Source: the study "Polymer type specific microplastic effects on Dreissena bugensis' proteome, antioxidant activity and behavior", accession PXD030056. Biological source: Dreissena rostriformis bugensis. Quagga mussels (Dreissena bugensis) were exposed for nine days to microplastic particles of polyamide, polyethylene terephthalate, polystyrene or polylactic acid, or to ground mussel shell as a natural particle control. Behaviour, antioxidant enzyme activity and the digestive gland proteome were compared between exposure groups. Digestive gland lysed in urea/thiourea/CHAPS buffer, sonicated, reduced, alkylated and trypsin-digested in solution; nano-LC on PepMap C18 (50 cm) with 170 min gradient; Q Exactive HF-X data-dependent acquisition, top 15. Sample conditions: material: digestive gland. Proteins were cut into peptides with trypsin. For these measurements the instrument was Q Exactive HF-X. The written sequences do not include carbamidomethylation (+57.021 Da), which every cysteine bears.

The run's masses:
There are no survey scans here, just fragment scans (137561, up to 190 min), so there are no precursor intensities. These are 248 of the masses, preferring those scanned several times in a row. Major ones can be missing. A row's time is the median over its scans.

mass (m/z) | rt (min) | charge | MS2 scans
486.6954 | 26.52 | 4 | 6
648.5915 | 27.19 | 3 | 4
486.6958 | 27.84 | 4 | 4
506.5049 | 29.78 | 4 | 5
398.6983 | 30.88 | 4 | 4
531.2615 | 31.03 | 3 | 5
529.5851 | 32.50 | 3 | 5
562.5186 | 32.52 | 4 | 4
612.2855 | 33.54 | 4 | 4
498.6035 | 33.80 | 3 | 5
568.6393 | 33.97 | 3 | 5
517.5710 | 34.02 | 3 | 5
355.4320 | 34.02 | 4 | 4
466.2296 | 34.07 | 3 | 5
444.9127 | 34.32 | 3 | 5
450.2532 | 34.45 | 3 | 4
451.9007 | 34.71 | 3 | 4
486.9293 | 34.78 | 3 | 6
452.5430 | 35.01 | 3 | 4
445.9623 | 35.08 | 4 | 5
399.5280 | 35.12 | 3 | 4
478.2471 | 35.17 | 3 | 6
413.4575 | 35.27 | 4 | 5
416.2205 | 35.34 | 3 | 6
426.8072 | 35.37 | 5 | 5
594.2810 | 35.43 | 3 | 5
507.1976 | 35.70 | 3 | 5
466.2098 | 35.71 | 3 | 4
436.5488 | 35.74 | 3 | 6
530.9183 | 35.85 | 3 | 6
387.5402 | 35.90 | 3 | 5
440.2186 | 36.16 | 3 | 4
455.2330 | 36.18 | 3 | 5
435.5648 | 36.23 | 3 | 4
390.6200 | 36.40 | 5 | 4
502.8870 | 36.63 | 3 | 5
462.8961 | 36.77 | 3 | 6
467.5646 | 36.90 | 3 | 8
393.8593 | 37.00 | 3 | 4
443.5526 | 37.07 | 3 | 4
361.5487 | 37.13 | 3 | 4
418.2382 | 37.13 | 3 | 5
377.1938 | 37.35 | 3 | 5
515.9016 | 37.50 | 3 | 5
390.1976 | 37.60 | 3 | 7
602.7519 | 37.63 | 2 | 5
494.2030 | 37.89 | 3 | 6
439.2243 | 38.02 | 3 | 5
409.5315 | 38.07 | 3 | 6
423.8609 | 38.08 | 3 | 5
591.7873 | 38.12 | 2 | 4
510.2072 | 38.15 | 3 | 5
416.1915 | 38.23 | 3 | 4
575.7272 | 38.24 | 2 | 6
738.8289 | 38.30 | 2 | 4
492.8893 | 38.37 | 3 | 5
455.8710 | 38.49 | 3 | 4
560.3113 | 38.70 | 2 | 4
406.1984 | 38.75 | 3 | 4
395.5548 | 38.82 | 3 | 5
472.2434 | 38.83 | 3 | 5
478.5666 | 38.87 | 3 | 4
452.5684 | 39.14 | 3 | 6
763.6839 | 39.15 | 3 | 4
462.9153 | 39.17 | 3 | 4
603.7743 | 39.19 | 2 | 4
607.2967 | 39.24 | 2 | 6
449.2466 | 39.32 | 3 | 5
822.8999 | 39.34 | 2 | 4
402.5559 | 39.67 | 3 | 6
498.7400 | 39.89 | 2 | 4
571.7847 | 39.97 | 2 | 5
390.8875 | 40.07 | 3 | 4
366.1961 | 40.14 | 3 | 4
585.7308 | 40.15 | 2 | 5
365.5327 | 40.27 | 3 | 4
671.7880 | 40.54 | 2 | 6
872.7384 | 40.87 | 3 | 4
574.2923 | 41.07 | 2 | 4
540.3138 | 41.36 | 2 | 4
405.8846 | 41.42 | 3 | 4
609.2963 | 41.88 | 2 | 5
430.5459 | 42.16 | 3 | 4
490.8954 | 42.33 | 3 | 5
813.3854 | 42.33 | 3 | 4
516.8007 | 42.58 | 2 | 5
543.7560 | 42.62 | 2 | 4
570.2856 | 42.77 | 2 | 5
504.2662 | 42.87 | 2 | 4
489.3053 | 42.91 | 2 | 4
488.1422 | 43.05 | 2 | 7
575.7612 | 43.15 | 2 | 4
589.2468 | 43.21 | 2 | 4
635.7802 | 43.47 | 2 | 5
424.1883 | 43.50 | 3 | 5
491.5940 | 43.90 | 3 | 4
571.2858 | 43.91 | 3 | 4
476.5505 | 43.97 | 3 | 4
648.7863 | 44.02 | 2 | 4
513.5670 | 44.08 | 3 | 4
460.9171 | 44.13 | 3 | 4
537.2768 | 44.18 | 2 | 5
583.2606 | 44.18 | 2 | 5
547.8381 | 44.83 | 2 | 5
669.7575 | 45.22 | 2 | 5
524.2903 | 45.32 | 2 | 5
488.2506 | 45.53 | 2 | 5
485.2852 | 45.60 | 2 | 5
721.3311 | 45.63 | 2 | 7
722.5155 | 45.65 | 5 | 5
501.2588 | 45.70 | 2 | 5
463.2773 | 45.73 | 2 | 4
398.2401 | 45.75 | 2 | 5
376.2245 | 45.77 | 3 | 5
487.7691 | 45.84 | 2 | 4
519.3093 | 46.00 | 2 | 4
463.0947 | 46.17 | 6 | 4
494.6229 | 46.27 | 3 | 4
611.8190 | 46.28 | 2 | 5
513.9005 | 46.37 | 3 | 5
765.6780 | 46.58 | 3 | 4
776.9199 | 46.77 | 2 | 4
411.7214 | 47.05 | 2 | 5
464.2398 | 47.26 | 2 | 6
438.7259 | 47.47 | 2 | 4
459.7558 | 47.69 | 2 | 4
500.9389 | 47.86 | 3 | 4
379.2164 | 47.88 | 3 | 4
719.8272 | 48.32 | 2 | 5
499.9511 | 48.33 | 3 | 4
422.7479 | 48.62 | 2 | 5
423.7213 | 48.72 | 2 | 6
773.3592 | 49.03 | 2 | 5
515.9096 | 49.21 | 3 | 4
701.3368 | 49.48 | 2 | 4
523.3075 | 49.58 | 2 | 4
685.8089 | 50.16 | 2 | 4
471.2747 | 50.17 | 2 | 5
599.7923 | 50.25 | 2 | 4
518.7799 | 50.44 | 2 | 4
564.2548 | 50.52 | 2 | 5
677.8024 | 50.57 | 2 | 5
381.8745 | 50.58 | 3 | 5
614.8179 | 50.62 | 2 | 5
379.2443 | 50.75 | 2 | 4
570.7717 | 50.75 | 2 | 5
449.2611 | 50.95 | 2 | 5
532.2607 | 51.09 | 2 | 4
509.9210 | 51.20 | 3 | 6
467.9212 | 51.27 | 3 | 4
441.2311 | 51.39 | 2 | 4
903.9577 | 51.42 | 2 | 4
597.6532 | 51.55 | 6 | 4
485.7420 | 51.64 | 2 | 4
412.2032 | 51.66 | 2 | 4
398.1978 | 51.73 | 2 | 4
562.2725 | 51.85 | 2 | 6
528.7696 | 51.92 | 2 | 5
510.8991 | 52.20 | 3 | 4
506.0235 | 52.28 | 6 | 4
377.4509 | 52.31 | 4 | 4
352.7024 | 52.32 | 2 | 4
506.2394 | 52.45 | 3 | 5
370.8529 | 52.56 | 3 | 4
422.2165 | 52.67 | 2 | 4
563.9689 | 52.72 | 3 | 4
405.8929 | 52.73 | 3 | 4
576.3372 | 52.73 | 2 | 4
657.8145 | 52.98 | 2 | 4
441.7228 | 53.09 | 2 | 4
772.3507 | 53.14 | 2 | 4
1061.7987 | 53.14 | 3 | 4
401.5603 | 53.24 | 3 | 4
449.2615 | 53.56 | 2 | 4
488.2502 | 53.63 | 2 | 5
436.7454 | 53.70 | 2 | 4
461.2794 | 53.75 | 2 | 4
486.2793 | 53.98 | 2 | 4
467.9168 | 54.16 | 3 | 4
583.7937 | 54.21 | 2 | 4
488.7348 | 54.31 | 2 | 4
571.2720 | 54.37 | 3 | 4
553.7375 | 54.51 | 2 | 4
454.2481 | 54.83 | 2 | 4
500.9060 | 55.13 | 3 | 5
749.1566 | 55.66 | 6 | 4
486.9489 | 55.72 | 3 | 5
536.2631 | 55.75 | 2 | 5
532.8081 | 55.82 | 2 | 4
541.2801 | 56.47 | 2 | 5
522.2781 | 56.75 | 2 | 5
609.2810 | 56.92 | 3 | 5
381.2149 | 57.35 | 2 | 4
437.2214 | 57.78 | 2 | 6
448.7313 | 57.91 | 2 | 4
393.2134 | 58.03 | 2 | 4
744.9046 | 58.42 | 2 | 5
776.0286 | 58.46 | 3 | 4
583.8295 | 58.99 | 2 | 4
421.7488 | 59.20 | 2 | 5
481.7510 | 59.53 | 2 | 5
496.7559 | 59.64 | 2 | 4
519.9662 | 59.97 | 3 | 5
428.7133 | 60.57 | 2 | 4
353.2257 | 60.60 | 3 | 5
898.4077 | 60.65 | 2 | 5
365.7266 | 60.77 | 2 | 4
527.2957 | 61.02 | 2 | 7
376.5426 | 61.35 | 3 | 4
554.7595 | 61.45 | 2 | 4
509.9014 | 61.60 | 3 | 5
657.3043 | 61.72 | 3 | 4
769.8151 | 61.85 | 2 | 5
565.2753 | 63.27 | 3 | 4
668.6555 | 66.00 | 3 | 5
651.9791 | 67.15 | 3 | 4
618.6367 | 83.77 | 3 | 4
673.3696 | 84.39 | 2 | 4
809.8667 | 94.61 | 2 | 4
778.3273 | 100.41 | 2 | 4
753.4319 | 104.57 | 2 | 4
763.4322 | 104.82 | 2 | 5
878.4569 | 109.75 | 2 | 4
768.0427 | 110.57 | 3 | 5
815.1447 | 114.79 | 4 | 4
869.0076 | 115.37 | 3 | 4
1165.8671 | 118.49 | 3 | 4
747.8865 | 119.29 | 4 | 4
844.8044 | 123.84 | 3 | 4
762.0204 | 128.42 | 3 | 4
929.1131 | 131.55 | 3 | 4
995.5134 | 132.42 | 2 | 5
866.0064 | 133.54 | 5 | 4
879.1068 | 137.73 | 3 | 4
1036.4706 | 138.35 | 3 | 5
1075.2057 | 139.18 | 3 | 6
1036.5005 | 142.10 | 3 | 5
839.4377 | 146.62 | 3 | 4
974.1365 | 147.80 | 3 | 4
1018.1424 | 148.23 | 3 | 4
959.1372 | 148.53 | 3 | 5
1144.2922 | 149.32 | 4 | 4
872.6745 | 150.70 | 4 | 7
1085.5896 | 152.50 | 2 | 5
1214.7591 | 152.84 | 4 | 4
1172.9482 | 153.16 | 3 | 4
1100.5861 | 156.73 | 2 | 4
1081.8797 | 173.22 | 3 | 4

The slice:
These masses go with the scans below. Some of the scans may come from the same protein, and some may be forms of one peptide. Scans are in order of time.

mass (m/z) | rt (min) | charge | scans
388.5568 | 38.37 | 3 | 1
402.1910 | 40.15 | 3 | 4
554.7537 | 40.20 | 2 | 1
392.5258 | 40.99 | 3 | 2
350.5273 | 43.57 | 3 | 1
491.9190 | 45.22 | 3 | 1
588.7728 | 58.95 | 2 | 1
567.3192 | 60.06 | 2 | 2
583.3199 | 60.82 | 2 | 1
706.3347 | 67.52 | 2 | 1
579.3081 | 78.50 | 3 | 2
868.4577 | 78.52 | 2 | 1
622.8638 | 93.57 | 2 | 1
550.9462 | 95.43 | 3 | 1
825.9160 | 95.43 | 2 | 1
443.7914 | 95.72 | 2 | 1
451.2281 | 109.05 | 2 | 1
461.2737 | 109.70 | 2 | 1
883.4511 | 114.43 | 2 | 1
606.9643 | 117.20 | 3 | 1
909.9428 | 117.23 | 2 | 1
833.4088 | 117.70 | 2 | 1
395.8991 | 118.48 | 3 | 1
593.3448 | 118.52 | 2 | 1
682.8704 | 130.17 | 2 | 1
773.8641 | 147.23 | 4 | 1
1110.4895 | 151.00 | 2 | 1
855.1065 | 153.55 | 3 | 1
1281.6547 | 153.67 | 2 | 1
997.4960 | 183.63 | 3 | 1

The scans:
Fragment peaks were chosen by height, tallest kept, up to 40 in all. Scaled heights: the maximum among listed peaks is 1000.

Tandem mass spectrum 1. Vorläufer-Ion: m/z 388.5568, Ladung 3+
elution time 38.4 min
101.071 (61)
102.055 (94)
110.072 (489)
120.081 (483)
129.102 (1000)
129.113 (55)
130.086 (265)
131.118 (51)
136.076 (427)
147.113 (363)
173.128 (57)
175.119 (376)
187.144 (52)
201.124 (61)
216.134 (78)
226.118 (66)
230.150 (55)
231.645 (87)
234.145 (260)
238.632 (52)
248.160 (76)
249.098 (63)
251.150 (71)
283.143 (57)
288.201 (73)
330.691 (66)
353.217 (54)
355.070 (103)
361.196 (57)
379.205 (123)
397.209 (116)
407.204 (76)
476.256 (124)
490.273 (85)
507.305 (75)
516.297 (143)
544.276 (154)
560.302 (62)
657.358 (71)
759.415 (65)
Hits:
  KIQHLFYSK: 99%
Protein: Ubiquitin carboxyl-terminal hydrolase 7 (DPMN_030970, A0A9D4M012, Dreissena polymorpha)
Fragment assignments:
- 101.07: Imm-Q
- 110.07: Imm-H
- 120.08: Imm-F
- 129.10: y1-H2O
- 130.09: y1-NH3
- 136.08: Imm-Y
- 147.11: y1
- 216.13: y2-H2O
- 234.15: y2
- 251.15: int. HL
- 353.22: b3-NH3
- 397.21: y3
- 490.27: b4-NH3
- 507.31: b4
- 544.28: y4
- 657.36: y5

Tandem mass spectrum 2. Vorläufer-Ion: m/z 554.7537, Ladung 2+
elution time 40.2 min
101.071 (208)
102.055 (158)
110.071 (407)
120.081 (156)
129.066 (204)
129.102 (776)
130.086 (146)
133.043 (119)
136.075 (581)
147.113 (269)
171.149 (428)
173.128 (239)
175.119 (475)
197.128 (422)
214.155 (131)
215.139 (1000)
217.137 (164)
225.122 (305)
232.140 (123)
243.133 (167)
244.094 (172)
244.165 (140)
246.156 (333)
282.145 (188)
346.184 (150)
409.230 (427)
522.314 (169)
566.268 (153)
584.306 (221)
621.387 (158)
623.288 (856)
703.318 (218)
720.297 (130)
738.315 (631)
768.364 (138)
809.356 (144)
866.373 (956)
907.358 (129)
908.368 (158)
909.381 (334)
Hits:
  EIGADGGYNGR: 99%
Protein: Sulfatase N-terminal domain-containing protein (DPMN_089268, A0A9D4QXA1, Dreissena polymorpha)
Fragment assignments:
- 101.07: int. GA-CO
- 102.06: a1
- 129.07: int. GA
- 136.08: Imm-Y
- 175.12: y1
- 215.14: a2
- 225.12: b2-H2O
- 232.14: y2
- 243.13: b2
- 244.09: int. GAD
- 282.15: b3-H2O
- 346.18: y3
- 566.27: y5
- 623.29: y6
- 738.32: y7
- 809.36: y8
- 866.37: y9

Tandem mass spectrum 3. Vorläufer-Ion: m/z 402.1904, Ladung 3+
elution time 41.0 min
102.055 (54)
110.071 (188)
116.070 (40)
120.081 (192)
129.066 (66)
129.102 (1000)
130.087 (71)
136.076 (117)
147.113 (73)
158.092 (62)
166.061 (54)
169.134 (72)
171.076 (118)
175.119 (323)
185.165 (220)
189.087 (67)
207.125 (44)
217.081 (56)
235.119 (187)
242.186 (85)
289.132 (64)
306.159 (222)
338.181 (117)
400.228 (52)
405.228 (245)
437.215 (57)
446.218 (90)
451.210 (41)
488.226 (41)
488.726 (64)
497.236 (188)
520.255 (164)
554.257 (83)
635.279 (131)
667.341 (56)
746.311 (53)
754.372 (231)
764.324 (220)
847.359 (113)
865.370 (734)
Hits:
  TDPHSISEYR: 99%
Protein: Neprilysin (DPMN_118849, A0A9D4GKW4, Dreissena polymorpha)
Fragment assignments:
- 102.06: Imm-E
- 110.07: Imm-H
- 136.08: Imm-Y
- 158.09: y1-NH3
- 175.12: y1
- 189.09: a2
- 217.08: b2
- 338.18: y2
- 437.22: y7-H2O++
- 446.22: y7++
- 554.26: y4
- 667.34: y5
- 754.37: y6

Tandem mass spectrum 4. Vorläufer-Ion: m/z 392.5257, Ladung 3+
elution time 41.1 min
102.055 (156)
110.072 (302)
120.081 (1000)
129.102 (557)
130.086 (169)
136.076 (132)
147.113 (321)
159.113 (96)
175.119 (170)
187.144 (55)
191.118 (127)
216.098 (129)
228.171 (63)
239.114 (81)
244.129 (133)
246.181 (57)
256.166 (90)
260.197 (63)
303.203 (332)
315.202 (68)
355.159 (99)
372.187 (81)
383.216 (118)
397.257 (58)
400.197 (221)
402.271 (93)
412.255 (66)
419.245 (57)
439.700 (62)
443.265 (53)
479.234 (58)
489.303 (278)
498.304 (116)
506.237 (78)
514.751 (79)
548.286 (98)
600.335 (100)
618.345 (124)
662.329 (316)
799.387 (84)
Hits: none found
A peptide near this m/z would explain some peaks: VKSQLESVGVK [z=3] - y1 147.11, b2 228.17, y2 246.18, y3 303.20, b3 315.20, y4 402.27, b4 443.27, y5 489.30, y6 618.35

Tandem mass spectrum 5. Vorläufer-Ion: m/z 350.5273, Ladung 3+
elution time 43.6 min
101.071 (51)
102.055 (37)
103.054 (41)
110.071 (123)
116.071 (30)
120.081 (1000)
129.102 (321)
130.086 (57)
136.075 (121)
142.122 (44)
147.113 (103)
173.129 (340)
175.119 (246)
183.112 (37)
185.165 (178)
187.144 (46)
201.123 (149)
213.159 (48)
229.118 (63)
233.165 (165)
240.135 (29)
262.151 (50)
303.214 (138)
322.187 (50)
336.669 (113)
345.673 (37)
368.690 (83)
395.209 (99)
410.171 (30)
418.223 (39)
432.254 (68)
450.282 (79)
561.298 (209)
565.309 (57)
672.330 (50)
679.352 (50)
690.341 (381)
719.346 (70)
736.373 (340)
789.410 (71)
Hits:
  FLVEEEKR: 99%
Protein: Serine-threonine/tyrosine-protein kinase catalytic domain-containing protein (DPMN_084089, A0A9D3Y9Y6, Dreissena polymorpha)
Fragment assignments:
- 102.06: Imm-E
- 120.08: Imm-F
- 175.12: y1
- 185.17: int. LV-CO
- 201.12: int. VE-CO
- 213.16: int. LV
- 229.12: int. VE
- 233.17: a2
- 303.21: y2
- 336.67: y5-H2O++
- 345.67: y5++
- 395.21: y6++
- 432.25: y3
- 561.30: y4
- 672.33: y5-H2O
- 690.34: y5
- 789.41: y6

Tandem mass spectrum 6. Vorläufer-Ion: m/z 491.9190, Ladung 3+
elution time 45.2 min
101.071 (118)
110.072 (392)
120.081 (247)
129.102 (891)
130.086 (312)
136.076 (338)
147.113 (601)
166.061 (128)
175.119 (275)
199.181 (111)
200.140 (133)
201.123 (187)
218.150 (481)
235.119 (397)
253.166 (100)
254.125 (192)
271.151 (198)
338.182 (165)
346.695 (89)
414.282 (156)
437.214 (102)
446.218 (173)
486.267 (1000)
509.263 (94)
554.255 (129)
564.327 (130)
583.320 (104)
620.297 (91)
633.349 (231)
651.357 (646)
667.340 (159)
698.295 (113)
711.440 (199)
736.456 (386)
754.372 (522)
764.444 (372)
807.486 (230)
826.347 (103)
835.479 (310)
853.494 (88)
Against scan 3, this peptide measures about 269.19 Da heavier. Shared peaks include that scan's y1, y2, y4, y5, y6 and y7++. Shifted by that mass: scan 3's b2 to 486.27 (b4 here).
Hits:
  IRTDPHSISEYR: 99%
Protein: Neprilysin (DPMN_118849, A0A9D4GKW4, Dreissena polymorpha)
Fragment assignments:
- 110.07: Imm-H
- 136.08: Imm-Y
- 175.12: y1
- 253.17: b2-NH3
- 338.18: y2
- 437.21: y7-H2O++
- 446.22: y7++
- 486.27: b4
- 554.26: y4
- 583.32: b5
- 667.34: y5
- 754.37: y6

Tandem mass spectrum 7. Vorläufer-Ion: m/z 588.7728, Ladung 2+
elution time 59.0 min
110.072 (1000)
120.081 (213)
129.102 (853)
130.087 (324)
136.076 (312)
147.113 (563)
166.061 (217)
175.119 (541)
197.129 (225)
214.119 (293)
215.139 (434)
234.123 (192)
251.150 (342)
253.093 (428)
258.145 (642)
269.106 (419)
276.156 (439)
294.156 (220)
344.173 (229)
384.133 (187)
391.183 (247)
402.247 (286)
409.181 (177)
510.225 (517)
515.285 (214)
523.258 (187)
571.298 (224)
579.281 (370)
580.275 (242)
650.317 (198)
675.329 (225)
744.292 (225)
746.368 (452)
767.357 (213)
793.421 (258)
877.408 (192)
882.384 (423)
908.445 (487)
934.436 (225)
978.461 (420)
Hits:
  YYKACVDEK selected as M+1: 65%
Protein: Neprilysin (DPMN_118849, A0A9D4GKW4, Dreissena polymorpha), if the peptide is right
Fragment assignments:
- 129.10: y1-H2O
- 130.09: y1-NH3
- 136.08: Imm-Y
- 147.11: y1
- 258.15: y2-H2O
- 276.16: y2
- 391.18: y3
- 767.36: b6-H2O
- 882.38: b7-H2O

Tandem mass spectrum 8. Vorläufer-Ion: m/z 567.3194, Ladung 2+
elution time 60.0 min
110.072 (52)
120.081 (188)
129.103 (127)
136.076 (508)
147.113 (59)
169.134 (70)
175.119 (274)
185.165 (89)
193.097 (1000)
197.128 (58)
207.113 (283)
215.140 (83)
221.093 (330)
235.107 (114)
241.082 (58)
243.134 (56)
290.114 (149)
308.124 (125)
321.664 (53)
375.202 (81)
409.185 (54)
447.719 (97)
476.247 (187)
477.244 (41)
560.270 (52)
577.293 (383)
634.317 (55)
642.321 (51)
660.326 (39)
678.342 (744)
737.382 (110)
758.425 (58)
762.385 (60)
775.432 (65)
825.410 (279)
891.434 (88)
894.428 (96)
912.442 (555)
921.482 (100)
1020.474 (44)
Hits:
  VIYGTASVPAR: 90%
Protein: Neprilysin (DPMN_118849, A0A9D4GKW4, Dreissena polymorpha)
Fragment assignments:
- 136.08: Imm-Y
- 175.12: y1
- 185.17: a2
- 758.43: y8
- 921.48: y9
Another precursor seems to contribute: GYSFTTTAER [z=2] - b2 221.09, b3 308.12, y4 476.25, y5 577.29, y6 678.34, y7 825.41, y8 912.44

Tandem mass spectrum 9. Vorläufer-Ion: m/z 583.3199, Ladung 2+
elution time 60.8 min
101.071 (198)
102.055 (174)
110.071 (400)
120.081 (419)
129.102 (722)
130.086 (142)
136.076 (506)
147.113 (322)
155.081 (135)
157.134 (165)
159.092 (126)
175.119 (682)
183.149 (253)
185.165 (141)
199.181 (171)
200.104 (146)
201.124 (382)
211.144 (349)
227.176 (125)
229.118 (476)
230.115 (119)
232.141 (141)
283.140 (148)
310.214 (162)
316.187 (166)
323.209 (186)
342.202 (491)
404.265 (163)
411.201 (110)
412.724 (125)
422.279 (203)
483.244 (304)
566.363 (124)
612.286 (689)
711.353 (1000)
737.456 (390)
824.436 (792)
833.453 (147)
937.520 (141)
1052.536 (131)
Hits:
  LDILVENHGR: 99%
Protein: Beta-galactosidase (DPMN_080285, A0A9D3YTL0, Dreissena polymorpha)
Fragment assignments:
- 102.06: Imm-E
- 110.07: Imm-H
- 175.12: y1
- 199.18: int. IL-CO
- 201.12: a2
- 227.18: int. IL
- 229.12: b2
- 232.14: y2
- 342.20: b3
- 412.72: y7++
- 483.24: y4
- 612.29: y5
- 711.35: y6
- 824.44: y7
- 937.52: y8

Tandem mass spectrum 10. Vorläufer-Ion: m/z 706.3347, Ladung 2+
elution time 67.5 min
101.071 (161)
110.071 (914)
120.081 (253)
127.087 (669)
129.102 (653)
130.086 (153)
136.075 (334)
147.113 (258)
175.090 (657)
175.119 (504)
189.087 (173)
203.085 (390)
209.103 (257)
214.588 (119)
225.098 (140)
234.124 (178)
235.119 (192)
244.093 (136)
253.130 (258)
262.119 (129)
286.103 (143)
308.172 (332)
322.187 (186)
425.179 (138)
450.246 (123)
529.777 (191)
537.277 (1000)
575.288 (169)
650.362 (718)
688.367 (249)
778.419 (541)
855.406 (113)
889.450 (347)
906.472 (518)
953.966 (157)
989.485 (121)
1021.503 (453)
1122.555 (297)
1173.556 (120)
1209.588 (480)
Hits:
  AMSTDQQISQFR: 99%
Protein: Cytochrome P450 (DPMN_060059, A0A9D4C515, Dreissena polymorpha)
Fragment assignments:
- 101.07: Imm-Q
- 120.08: Imm-F
- 175.09: a2
- 175.12: y1
- 189.09: int. ST
- 203.09: b2
- 244.09: int. DQ
- 262.12: a3
- 322.19: y2
- 450.25: y3
- 537.28: y4
- 650.36: y5
- 778.42: y6
- 889.45: y7-NH3
- 906.47: y7
- 1021.50: y8
- 1122.56: y9
- 1209.59: y10

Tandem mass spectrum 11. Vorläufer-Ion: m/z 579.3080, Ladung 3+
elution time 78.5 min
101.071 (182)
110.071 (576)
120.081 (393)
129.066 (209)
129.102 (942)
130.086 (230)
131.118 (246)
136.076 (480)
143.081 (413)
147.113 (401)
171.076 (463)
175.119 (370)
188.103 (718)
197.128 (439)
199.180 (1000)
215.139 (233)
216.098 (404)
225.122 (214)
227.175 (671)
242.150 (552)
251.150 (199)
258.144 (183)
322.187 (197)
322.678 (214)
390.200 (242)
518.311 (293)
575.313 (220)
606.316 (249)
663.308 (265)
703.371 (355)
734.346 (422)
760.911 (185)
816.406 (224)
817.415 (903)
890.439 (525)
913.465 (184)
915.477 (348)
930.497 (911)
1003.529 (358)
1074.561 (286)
Hits:
  NTPVIHAIGVACLNEK: 99%
Protein: Cytochrome P450 (DPMN_060059, A0A9D4C515, Dreissena polymorpha)
Fragment assignments:
- 110.07: Imm-H
- 129.10: y1-H2O
- 130.09: y1-NH3
- 147.11: y1
- 188.10: a2
- 216.10: b2
- 242.15: int. AIG
- 258.14: y2-H2O
- 322.19: int. IHA
- 322.68: b6-H2O++
- 390.20: y3
- 518.31: int. PVIHA
- 606.32: y11++
- 663.31: y5
- 703.37: y13-H2O++
- 734.35: y6
- 760.91: y14++
- 816.41: y7-NH3
- 890.44: y8
- 1003.53: y9
- 1074.56: y10

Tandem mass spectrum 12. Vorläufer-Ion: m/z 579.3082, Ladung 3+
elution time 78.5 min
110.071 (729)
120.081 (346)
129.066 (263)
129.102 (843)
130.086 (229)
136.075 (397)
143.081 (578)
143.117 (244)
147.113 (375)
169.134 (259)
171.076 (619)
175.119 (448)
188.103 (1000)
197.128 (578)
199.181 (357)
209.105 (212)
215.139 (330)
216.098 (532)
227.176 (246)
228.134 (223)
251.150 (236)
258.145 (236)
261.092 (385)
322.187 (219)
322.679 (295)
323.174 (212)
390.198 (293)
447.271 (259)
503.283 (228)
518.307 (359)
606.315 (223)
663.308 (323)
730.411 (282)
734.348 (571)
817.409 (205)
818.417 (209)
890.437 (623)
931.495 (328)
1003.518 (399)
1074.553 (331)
The same precursor as scan 11 and at about the same time. Recurring here: that scan's y1, y3, y5, y6, y8, y9, y10 and y11++.
Hits:
  NTPVIHAIGVACLNEK: 99%
Protein: Cytochrome P450 (DPMN_060059, A0A9D4C515, Dreissena polymorpha)
Fragment assignments:
- 110.07: Imm-H
- 129.10: y1-H2O
- 130.09: y1-NH3
- 147.11: y1
- 169.13: int. PV-CO
- 188.10: a2
- 197.13: int. PV
- 209.11: int. HA
- 216.10: b2
- 228.13: int. LN
- 251.15: int. IH
- 258.15: y2-H2O
- 322.19: int. IHA
- 322.68: b6-H2O++
- 323.17: b6-NH3++
- 390.20: y3
- 447.27: int. PVIH
- 503.28: y4
- 518.31: int. PVIHA
- 606.32: y11++
- 663.31: y5
- 734.35: y6
- 890.44: y8
- 1003.52: y9
- 1074.55: y10

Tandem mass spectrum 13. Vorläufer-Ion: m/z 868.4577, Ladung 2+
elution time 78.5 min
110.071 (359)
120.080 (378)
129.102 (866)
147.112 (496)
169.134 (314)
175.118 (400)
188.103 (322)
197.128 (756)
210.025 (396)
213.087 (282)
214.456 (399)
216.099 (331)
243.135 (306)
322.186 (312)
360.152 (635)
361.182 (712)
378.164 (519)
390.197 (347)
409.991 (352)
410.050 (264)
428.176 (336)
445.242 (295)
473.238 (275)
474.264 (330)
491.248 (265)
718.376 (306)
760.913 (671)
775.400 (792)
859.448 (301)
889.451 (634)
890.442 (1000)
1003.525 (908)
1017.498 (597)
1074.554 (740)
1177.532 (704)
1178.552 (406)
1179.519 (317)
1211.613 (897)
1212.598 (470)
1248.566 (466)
The same neutral mass as scan 11, at another charge and at about the same time. Recurring here: scan 11's b2, y1, y3, y8, y9, y10 and y14++.
Hits:
  NTPVIHAIGVACLNEK: 90%
Protein: Cytochrome P450 (DPMN_060059, A0A9D4C515, Dreissena polymorpha)
Fragment assignments:
- 110.07: Imm-H
- 129.10: y1-H2O
- 147.11: y1
- 188.10: a2
- 216.10: b2
- 322.19: int. IHA
- 390.20: y3
- 760.91: y14++
- 859.45: p-H2O++
- 890.44: y8
- 1003.53: y9
- 1074.55: y10
- 1211.61: y11

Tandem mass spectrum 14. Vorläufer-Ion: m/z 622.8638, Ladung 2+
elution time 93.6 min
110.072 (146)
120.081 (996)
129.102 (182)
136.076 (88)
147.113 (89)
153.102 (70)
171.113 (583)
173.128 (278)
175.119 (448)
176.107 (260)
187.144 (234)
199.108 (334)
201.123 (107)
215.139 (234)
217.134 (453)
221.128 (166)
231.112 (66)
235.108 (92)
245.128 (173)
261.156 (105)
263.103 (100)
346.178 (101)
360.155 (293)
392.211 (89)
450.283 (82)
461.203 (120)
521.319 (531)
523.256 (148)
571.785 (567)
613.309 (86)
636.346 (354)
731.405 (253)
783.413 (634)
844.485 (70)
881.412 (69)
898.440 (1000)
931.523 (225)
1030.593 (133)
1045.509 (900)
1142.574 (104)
Hits:
  TLVSIGEASVIR: 90%
Protein: Neprilysin (DPMN_118849, A0A9D4GKW4, Dreissena polymorpha)
Fragment assignments:
- 175.12: y1
- 187.14: a2
- 215.14: b2
- 731.41: y7
- 844.49: y8
- 931.52: y9
- 1030.59: y10

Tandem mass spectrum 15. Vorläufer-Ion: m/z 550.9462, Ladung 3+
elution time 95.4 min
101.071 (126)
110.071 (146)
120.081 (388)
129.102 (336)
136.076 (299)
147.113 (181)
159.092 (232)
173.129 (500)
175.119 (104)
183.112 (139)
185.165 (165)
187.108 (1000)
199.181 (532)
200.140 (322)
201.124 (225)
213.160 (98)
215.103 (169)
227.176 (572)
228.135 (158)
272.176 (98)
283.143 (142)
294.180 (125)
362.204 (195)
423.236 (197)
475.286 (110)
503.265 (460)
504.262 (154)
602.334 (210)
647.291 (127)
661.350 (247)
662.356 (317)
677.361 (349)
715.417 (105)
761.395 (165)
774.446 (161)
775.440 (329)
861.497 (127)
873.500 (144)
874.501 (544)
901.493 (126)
Hits:
  DVFYQHALPTANFK: 90%
Protein: Beta-galactosidase (DPMN_080285, A0A9D3YTL0, Dreissena polymorpha)
Fragment assignments:
- 101.07: Imm-Q
- 110.07: Imm-H
- 120.08: Imm-F
- 129.10: y1-H2O
- 136.08: Imm-Y
- 147.11: y1
- 187.11: a2
- 215.10: b2
- 294.18: y2
- 677.36: y6
Another precursor seems to contribute: ILVIGELGTGK [z=2] - b2 227.18, y4 362.20, y5 475.29, y7 661.35, y9 873.50

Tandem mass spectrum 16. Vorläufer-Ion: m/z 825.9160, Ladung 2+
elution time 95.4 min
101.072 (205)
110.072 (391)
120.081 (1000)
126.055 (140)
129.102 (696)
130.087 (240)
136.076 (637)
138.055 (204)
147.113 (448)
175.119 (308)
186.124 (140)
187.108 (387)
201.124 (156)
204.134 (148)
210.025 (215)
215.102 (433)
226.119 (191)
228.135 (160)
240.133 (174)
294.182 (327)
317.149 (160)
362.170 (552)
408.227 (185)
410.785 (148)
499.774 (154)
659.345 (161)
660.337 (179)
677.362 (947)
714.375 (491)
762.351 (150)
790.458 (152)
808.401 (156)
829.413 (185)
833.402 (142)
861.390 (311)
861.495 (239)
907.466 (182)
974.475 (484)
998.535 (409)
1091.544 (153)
The same neutral mass as scan 15, in a different charge state and at about the same time. Shared peaks include that scan's b2, y1, y2 and y6.
Hits:
  DVFYQHALPTANFK: 99%
Protein: Beta-galactosidase (DPMN_080285, A0A9D3YTL0, Dreissena polymorpha)
Fragment assignments:
- 101.07: Imm-Q
- 110.07: Imm-H
- 120.08: Imm-F
- 129.10: y1-H2O
- 130.09: y1-NH3
- 136.08: Imm-Y
- 147.11: y1
- 187.11: a2
- 215.10: b2
- 294.18: y2
- 362.17: b3
- 408.23: y3
- 499.77: y9++
- 659.35: y6-H2O
- 660.34: y6-NH3
- 677.36: y6
- 790.46: y7
- 861.39: b7
- 861.50: y8
- 974.48: b8
- 998.54: y9

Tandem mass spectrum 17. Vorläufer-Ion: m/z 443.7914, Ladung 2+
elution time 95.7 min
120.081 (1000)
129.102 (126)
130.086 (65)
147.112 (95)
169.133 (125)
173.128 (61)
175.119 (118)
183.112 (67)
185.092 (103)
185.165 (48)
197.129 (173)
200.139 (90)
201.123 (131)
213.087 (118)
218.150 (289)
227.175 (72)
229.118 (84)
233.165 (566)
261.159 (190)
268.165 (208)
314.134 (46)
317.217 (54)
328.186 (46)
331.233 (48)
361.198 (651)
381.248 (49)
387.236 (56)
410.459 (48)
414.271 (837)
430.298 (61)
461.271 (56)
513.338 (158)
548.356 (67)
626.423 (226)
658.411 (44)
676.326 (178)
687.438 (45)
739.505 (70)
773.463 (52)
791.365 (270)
Hits:
  FLLVPVAK: 99%
Protein: Protein HTATIP2 (DPMN_006540, A0A9D4RXK1, Dreissena polymorpha)
Fragment assignments:
- 120.08: Imm-F
- 129.10: y1-H2O
- 130.09: y1-NH3
- 147.11: y1
- 169.13: int. VP-CO
- 197.13: int. VP
- 200.14: y2-H2O
- 201.12: y2-NH3
- 218.15: y2
- 227.18: int. LL
- 233.17: a2
- 261.16: b2
- 268.17: int. PVA
- 317.22: y3
- 414.27: y4
- 513.34: y5
- 626.42: y6
- 739.51: y7

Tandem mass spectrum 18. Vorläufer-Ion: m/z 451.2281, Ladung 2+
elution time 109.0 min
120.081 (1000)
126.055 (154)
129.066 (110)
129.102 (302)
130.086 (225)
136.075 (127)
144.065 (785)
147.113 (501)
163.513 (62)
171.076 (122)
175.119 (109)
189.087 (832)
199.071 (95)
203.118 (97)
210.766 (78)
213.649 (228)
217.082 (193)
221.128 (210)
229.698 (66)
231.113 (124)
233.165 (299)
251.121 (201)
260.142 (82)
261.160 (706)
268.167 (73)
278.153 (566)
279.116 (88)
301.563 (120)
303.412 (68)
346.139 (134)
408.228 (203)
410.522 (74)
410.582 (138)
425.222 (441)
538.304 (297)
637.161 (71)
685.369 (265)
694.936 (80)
Hits:
  DTFLFMK: 90%
Protein: Beta-galactosidase (DPMN_080285, A0A9D3YTL0, Dreissena polymorpha)
Fragment assignments:
- 120.08: Imm-F
- 129.10: y1-H2O
- 130.09: y1-NH3
- 147.11: y1
- 189.09: a2
- 199.07: b2-H2O
- 217.08: b2
- 233.17: int. FL-CO
- 251.12: int. FM-CO
- 260.14: y2-H2O
- 261.16: int. FL
- 278.15: y2
- 279.12: int. FM
- 346.14: b3-H2O
- 408.23: int. FLF
- 425.22: y3
- 538.30: y4
- 685.37: y5

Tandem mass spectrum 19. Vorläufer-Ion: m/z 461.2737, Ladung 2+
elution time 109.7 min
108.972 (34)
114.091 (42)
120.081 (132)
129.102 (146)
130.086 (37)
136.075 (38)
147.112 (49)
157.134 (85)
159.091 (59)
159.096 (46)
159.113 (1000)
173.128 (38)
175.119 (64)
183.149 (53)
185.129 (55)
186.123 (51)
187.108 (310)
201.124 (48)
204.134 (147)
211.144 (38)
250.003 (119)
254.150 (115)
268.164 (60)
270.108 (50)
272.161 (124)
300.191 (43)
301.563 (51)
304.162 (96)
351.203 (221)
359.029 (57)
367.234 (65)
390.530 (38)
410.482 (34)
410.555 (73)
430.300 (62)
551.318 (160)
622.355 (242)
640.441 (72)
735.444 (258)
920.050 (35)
Hits:
  SVLASLFGK: 99%
Protein: Cytochrome P450 (DPMN_060059, A0A9D4C515, Dreissena polymorpha)
Fragment assignments:
- 120.08: Imm-F
- 129.10: y1-H2O
- 130.09: y1-NH3
- 147.11: y1
- 157.13: int. LA-CO
- 159.11: a2
- 173.13: int. SL-CO
- 185.13: int. LA
- 186.12: y2-H2O
- 187.11: b2
- 201.12: int. SL
- 204.13: y2
- 254.15: int. LAS-H2O
- 272.16: int. LAS
- 300.19: b3
- 351.20: y3
- 551.32: y5
- 622.36: y6
- 735.44: y7

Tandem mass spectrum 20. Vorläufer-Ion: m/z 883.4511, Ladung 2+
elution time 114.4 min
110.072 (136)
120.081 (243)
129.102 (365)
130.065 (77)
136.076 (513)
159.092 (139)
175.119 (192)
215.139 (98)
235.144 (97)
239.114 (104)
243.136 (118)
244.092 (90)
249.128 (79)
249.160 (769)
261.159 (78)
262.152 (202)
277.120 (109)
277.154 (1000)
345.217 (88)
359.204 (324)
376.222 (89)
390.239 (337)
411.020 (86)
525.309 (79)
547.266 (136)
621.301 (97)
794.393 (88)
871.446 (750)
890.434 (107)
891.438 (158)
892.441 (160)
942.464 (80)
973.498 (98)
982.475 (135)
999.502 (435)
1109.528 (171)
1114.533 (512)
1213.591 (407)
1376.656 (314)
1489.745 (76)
Hits:
  YILYVDQPNLGMPSR: 99%
Protein: a variant or close relative of Neprilysin (DPMN_118849, A0A9D4GKW4, Dreissena polymorpha)
Fragment assignments:
- 136.08: Imm-Y
- 175.12: y1
- 244.09: int. DQ
- 249.16: a2
- 262.15: y2
- 277.15: b2
- 359.20: y3
- 376.22: int. LYV
- 390.24: b3
- 547.27: y5
- 871.45: y8
- 982.48: y9-NH3
- 999.50: y9
- 1114.53: y10
- 1213.59: y11
- 1376.66: y12
- 1489.75: y13

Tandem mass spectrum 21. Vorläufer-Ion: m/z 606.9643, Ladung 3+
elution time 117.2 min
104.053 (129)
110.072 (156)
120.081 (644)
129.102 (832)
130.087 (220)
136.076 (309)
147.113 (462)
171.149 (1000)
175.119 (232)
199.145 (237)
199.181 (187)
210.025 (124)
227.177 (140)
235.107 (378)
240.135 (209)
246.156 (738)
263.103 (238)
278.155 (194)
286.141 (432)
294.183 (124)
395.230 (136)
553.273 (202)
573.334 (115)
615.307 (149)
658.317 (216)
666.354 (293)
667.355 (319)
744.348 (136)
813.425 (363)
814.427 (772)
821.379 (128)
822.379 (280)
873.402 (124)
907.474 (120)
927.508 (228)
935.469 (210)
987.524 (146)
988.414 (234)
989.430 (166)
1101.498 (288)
Hits:
  VVDFEKLDEYADTFK: 99%
Protein: Protein HTATIP2 (DPMN_006540, A0A9D4RXK1, Dreissena polymorpha)
Fragment assignments:
- 120.08: Imm-F
- 129.10: y1-H2O
- 130.09: y1-NH3
- 136.08: Imm-Y
- 147.11: y1
- 171.15: a2
- 199.15: b2
- 235.11: int. YA
- 263.10: int. DF
- 294.18: y2
- 395.23: y3
- 615.31: y10++
- 873.40: y7
Another precursor seems to contribute: GDLLFLTNYR [z=2] - y1 175.12, b3 286.14, y4 553.27, y5 666.35, y6 813.43

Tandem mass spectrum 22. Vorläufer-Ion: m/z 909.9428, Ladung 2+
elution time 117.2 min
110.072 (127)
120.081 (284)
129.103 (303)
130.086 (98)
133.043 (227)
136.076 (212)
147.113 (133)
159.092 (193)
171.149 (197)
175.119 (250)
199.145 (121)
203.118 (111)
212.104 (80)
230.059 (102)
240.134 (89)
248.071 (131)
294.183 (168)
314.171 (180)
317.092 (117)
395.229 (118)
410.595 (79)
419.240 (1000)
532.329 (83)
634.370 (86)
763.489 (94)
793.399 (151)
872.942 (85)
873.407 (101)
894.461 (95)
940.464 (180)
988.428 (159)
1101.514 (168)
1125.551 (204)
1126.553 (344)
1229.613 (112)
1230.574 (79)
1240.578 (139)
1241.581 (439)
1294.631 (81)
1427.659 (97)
Same neutral mass as scan 21, at another charge and at about the same time. Shared peaks include scan 21's b2, y1, y2, y3 and y7.
Hits:
  VVDFEKLDEYADTFK: 99%
Protein: Protein HTATIP2 (DPMN_006540, A0A9D4RXK1, Dreissena polymorpha)
Fragment assignments:
- 120.08: Imm-F
- 129.10: y1-H2O
- 130.09: y1-NH3
- 136.08: Imm-Y
- 147.11: y1
- 171.15: a2
- 199.15: b2
- 294.18: y2
- 314.17: b3
- 395.23: y3
- 873.41: y7
- 988.43: y8
- 1101.51: y9
- 1229.61: y10

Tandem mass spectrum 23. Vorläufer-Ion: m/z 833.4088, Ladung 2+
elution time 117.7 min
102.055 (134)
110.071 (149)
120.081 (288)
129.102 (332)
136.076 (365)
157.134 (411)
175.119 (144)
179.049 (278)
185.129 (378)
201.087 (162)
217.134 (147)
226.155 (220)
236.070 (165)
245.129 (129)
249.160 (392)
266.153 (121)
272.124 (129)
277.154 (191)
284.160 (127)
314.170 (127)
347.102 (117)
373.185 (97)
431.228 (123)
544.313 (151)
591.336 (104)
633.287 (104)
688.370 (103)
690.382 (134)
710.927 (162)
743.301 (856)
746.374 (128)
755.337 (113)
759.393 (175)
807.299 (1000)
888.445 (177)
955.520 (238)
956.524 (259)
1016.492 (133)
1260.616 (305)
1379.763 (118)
Hits:
  YIEPFQEAADDIVR: 99%
Protein: Cytochrome P450 (DPMN_060059, A0A9D4C515, Dreissena polymorpha)
Fragment assignments:
- 102.06: Imm-E
- 120.08: Imm-F
- 136.08: Imm-Y
- 175.12: y1
- 249.16: a2
- 272.12: int. EAA
- 277.15: b2
- 373.19: int. PFQ
- 688.37: y6
- 759.39: y7
- 888.45: y8
- 1016.49: y9
- 1260.62: y11

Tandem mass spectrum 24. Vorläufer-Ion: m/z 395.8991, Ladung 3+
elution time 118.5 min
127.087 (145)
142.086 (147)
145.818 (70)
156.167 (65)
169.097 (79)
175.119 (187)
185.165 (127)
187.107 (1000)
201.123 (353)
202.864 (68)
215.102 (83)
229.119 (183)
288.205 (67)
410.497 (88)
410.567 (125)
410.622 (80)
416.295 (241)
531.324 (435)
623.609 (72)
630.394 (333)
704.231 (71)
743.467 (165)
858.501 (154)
Hits:
  DVLDLVDKLR: 99%
Protein: Neprilysin (DPMN_118849, A0A9D4GKW4, Dreissena polymorpha)
Fragment assignments:
- 175.12: y1
- 187.11: a2
- 201.12: int. LD-CO
- 215.10: b2
- 229.12: int. LD
- 288.21: y2
- 416.30: y3
- 531.32: y4
- 630.39: y5
- 743.47: y6
- 858.50: y7

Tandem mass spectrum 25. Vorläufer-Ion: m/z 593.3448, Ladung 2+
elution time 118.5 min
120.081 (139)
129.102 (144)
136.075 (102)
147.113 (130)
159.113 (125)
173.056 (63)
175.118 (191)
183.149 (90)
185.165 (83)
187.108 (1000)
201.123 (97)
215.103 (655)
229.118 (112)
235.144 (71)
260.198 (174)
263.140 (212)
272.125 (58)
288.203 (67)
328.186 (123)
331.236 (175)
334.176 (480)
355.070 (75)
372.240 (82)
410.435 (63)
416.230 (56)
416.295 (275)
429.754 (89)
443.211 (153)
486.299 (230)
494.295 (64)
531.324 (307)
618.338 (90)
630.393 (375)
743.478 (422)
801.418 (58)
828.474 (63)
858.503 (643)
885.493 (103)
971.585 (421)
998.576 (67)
Same neutral mass as scan 24, in a different charge state and at about the same time. Recurring here: that scan's b2, y1, y2, y3, y4, y5, y6 and y7.
Hits:
  DVLDLVDKLR: 99%
Protein: Neprilysin (DPMN_118849, A0A9D4GKW4, Dreissena polymorpha)
Fragment assignments:
- 175.12: y1
- 187.11: a2
- 201.12: int. LD-CO
- 215.10: b2
- 229.12: int. LD
- 288.20: y2
- 328.19: b3
- 372.24: y6++
- 416.30: y3
- 429.75: y7++
- 443.21: b4
- 486.30: y8++
- 531.32: y4
- 630.39: y5
- 743.48: y6
- 858.50: y7
- 971.59: y8

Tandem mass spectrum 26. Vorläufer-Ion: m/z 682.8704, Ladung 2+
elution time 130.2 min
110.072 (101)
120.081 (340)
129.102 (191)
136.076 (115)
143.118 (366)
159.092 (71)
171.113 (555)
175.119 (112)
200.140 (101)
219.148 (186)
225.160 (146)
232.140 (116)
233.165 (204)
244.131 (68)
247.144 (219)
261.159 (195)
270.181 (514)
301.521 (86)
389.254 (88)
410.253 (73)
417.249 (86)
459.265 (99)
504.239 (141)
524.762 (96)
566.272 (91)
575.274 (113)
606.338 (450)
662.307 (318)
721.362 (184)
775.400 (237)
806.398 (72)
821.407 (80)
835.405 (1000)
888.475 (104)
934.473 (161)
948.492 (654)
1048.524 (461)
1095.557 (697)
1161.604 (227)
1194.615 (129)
Hits:
  GIVFINDFNLGR: 99%
Protein: Beta-galactosidase (DPMN_080285, A0A9D3YTL0, Dreissena polymorpha)
Fragment assignments:
- 120.08: Imm-F
- 143.12: a2
- 171.11: b2
- 175.12: y1
- 219.15: int. VF-CO
- 232.14: y2
- 233.17: int. FI-CO
- 247.14: int. VF
- 261.16: int. FI
- 270.18: b3
- 389.25: a4
- 417.25: b4
- 459.27: y4
- 606.34: y5
- 721.36: y6
- 835.41: y7
- 948.49: y8
- 1095.56: y9
- 1194.62: y10
Another precursor seems to contribute: IEWHPSALNILLSAGADNK [z=3] - y5 504.24, b4 566.27, y6 575.27, y7 662.31, y9 888.48, b8 934.47, b9 1048.52, b10 1161.60

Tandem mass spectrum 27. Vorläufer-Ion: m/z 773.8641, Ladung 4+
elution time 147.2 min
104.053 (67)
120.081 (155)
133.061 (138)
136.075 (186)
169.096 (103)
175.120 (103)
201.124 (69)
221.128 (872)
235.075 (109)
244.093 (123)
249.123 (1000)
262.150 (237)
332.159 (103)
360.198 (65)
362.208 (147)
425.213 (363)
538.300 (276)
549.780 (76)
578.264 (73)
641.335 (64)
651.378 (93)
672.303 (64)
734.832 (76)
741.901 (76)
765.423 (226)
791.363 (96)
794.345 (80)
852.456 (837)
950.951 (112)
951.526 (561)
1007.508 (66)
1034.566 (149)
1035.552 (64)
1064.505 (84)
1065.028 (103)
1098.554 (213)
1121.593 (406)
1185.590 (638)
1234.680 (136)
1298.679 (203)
Hits:
  DQPAYLNYGGIGYVIGHEITHGFDDQGR: 90%
Protein: Neprilysin (DPMN_118849, A0A9D4GKW4, Dreissena polymorpha)
Fragment assignments:
- 120.08: Imm-F
- 136.08: Imm-Y
- 175.12: y1
- 244.09: b2
- 360.20: y3
- 734.83: y13++
- 791.36: y14++
- 794.35: y7
- 950.95: y17++
- 1007.51: y18++
- 1064.51: y20++

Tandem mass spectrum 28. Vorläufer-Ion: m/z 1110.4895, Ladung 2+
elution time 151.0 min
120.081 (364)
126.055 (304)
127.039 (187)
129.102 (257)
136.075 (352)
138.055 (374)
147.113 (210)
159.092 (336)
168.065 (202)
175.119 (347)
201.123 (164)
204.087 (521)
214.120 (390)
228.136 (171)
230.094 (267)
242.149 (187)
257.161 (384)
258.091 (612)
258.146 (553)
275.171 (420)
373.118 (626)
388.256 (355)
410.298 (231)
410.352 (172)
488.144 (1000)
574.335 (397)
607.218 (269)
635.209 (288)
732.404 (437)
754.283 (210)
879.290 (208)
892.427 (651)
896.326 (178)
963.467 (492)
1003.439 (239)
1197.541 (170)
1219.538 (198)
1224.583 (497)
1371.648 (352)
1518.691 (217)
Hits:
  VNPCDDFFNFACGTWIQK selected as M+1: 99%
Protein: Neprilysin (DPMN_118849, A0A9D4GKW4, Dreissena polymorpha)
Fragment assignments:
- 120.08: Imm-F
- 129.10: y1-H2O
- 147.11: y1
- 159.09: Imm-W
- 214.12: b2
- 230.09: int. PC-CO
- 242.15: int. IQ
- 257.16: y2-H2O
- 258.09: int. PC
- 258.15: y2-NH3
- 275.17: y2
- 373.12: int. PCD
- 388.26: y3
- 488.14: int. PCDD
- 574.34: y4
- 635.21: int. PCDDF
- 732.40: y6
- 892.43: y7
- 963.47: y8
- 1003.44: y16++
- 1224.58: y10
- 1371.65: y11

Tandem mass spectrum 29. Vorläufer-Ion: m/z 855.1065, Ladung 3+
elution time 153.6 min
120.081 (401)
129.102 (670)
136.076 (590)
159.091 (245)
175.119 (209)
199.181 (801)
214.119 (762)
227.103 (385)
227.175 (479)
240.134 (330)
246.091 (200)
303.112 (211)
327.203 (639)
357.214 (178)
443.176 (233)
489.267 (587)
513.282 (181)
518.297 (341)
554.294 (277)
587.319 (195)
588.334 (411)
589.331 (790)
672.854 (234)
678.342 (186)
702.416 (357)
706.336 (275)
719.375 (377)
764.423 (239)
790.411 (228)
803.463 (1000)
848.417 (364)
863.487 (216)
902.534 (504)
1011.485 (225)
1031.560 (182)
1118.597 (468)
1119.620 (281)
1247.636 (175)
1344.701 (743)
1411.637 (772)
Hits:
  VNLWPYSTSGLPESEVTIAEITR selected as M+1: 99%
Protein: Sulfatase N-terminal domain-containing protein (DPMN_089268, A0A9D4QXA1, Dreissena polymorpha)
Fragment assignments:
- 136.08: Imm-Y
- 159.09: Imm-W
- 175.12: y1
- 214.12: b2
- 227.10: int. PE
- 327.20: b3
- 443.18: int. PESE
- 513.28: b4
- 518.30: y4
- 589.33: y5
- 672.85: y12++
- 702.42: y6
- 803.46: y7
- 902.53: y8
- 1118.60: y10
- 1344.70: y12

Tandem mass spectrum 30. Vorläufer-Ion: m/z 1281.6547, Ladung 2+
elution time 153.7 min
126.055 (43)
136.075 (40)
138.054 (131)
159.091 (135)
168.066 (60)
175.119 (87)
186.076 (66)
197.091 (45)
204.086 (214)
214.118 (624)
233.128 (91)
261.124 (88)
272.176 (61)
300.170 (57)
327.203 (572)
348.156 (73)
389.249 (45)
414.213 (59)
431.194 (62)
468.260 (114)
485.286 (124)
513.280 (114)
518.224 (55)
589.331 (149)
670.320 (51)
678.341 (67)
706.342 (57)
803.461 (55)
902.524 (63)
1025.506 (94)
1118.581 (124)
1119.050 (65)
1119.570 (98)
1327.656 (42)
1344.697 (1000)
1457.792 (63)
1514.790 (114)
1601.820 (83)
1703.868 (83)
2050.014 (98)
Hits:
  VNLWPYSTSGLPESEVTIAEITR: 99%
Protein: Sulfatase N-terminal domain-containing protein (DPMN_089268, A0A9D4QXA1, Dreissena polymorpha)
Fragment assignments:
- 136.08: Imm-Y
- 159.09: Imm-W
- 175.12: y1
- 197.09: b2-NH3
- 214.12: b2
- 233.13: int. PY-CO
- 261.12: int. PY
- 272.18: int. LW-CO
- 300.17: int. LW
- 327.20: b3
- 348.16: int. PYS
- 389.25: y3
- 414.21: int. NLW
- 485.29: a4
- 513.28: b4
- 589.33: y5
- 803.46: y7
- 902.52: y8
- 1025.51: y19++
- 1118.58: y20++
- 1327.66: y12-NH3
- 1344.70: y12
- 1457.79: y13
- 1514.79: y14
- 1601.82: y15
- 2050.01: y19

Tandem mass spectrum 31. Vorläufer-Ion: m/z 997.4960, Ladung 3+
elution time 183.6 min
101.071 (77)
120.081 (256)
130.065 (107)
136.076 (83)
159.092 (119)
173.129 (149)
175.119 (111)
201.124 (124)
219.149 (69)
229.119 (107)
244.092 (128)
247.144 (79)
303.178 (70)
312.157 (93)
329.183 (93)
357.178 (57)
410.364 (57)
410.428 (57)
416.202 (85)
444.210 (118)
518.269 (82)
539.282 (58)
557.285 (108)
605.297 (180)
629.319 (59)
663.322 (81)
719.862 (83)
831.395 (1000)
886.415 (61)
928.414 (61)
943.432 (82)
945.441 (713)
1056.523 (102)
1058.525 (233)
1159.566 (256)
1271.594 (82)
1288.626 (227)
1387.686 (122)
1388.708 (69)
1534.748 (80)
Hits:
  TVQDLAEEGIWTLFVETLNPESSQQR: 99%
Protein: Ubiquitin carboxyl-terminal hydrolase 7 (DPMN_030970, A0A9D4M012, Dreissena polymorpha)
Fragment assignments:
- 101.07: Imm-Q
- 120.08: Imm-F
- 159.09: Imm-W
- 173.13: a2
- 175.12: y1
- 201.12: b2
- 219.15: int. FV-CO
- 229.12: int. DL
- 244.09: int. QD
- 247.14: int. FV
- 303.18: y2
- 312.16: b3-NH3
- 329.18: b3
- 357.18: int. QDL
- 416.20: y7++
- 444.21: b4
- 518.27: y4
- 539.28: b5-H2O
- 605.30: y5
- 831.40: y7
- 886.42: b8
- 928.41: y8-NH3
- 943.43: b9
- 945.44: y8
- 1056.52: b10
- 1058.53: y9
- 1159.57: y10
- 1271.59: y11-NH3
- 1288.63: y11
- 1387.69: y12
- 1534.75: y13

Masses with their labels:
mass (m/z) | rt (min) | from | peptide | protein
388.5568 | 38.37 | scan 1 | KIQHLFYSK | Ubiquitin carboxyl-terminal hydrolase 7 (A0A9D4M012)
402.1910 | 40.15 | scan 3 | TDPHSISEYR | Neprilysin (A0A9D4GKW4)
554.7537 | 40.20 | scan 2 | EIGADGGYNGR | Sulfatase N-terminal domain-containing protein (A0A9D4QXA1)
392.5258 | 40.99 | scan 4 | not assigned | -
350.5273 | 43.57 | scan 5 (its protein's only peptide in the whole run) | FLVEEEKR | Serine-threonine/tyrosine-protein kinase catalytic domain-containing protein (A0A9D3Y9Y6) (rests on one peptide)
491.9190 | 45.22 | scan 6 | IRTDPHSISEYR | Neprilysin (A0A9D4GKW4)
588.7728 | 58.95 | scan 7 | YYKACVDEK selected as M+1 (uncertain) | Neprilysin (A0A9D4GKW4), if the peptide is right
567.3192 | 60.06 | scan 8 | VIYGTASVPAR | Neprilysin (A0A9D4GKW4)
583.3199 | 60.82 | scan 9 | LDILVENHGR | Beta-galactosidase (A0A9D3YTL0)
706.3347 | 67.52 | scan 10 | AMSTDQQISQFR | Cytochrome P450 (A0A9D4C515)
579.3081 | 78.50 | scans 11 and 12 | NTPVIHAIGVACLNEK | Cytochrome P450 (A0A9D4C515)
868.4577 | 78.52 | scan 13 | NTPVIHAIGVACLNEK | Cytochrome P450 (A0A9D4C515)
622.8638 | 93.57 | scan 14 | TLVSIGEASVIR | Neprilysin (A0A9D4GKW4)
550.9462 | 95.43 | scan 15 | DVFYQHALPTANFK | Beta-galactosidase (A0A9D3YTL0)
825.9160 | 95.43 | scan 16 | DVFYQHALPTANFK | Beta-galactosidase (A0A9D3YTL0)
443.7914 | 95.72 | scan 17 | FLLVPVAK | Protein HTATIP2 (A0A9D4RXK1)
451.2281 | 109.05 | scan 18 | DTFLFMK | Beta-galactosidase (A0A9D3YTL0)
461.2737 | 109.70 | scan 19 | SVLASLFGK | Cytochrome P450 (A0A9D4C515)
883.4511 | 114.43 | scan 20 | YILYVDQPNLGMPSR | a variant or close relative of Neprilysin (A0A9D4GKW4)
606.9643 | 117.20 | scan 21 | VVDFEKLDEYADTFK | Protein HTATIP2 (A0A9D4RXK1)
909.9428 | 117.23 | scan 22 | VVDFEKLDEYADTFK | Protein HTATIP2 (A0A9D4RXK1)
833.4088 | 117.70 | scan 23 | YIEPFQEAADDIVR | Cytochrome P450 (A0A9D4C515)
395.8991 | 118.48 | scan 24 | DVLDLVDKLR | Neprilysin (A0A9D4GKW4)
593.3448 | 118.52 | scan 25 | DVLDLVDKLR | Neprilysin (A0A9D4GKW4)
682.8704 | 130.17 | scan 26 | GIVFINDFNLGR | Beta-galactosidase (A0A9D3YTL0)
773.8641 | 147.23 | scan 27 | DQPAYLNYGGIGYVIGHEITHGFDDQGR | Neprilysin (A0A9D4GKW4)
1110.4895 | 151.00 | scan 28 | VNPCDDFFNFACGTWIQK selected as M+1 | Neprilysin (A0A9D4GKW4)
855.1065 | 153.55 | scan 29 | VNLWPYSTSGLPESEVTIAEITR selected as M+1 | Sulfatase N-terminal domain-containing protein (A0A9D4QXA1)
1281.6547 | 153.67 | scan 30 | VNLWPYSTSGLPESEVTIAEITR | Sulfatase N-terminal domain-containing protein (A0A9D4QXA1)
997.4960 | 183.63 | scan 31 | TVQDLAEEGIWTLFVETLNPESSQQR | Ubiquitin carboxyl-terminal hydrolase 7 (A0A9D4M012)

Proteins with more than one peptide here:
- Scans 1 and 31: 2 peptides of Ubiquitin carboxyl-terminal hydrolase 7 (DPMN_030970, A0A9D4M012, Dreissena polymorpha). These scans cover residues 145-153 and 638-663 of its 1094 residues.
- Scans 2, 29 and 30: 2 peptides of Sulfatase N-terminal domain-containing protein (DPMN_089268, A0A9D4QXA1, Dreissena polymorpha). These scans cover residues 94-116 and 340-350 of its 565 residues.
- Scans 3, 6, 8, 14, 20, 24, 25, 27 and 28: 8 peptides of Neprilysin (DPMN_118849, A0A9D4GKW4, Dreissena polymorpha) or of its close relatives. Scan 7 may belong here too.
- Scans 9, 15, 16, 18 and 26: 4 peptides of Beta-galactosidase (DPMN_080285, A0A9D3YTL0, Dreissena polymorpha). These scans cover residues 263-276, 520-529, 602-608 and 613-624 of its 647 residues.
- Scans 10, 11, 12, 13, 19 and 23: 4 peptides of Cytochrome P450 (DPMN_060059, A0A9D4C515, Dreissena polymorpha). These scans cover residues 140-153, 177-197 and 361-376 of its 465 residues.
- Scans 17, 21 and 22: 2 peptides of Protein HTATIP2 (DPMN_006540, A0A9D4RXK1, Dreissena polymorpha). These scans cover residues 111-125 and 228-235 of its 285 residues.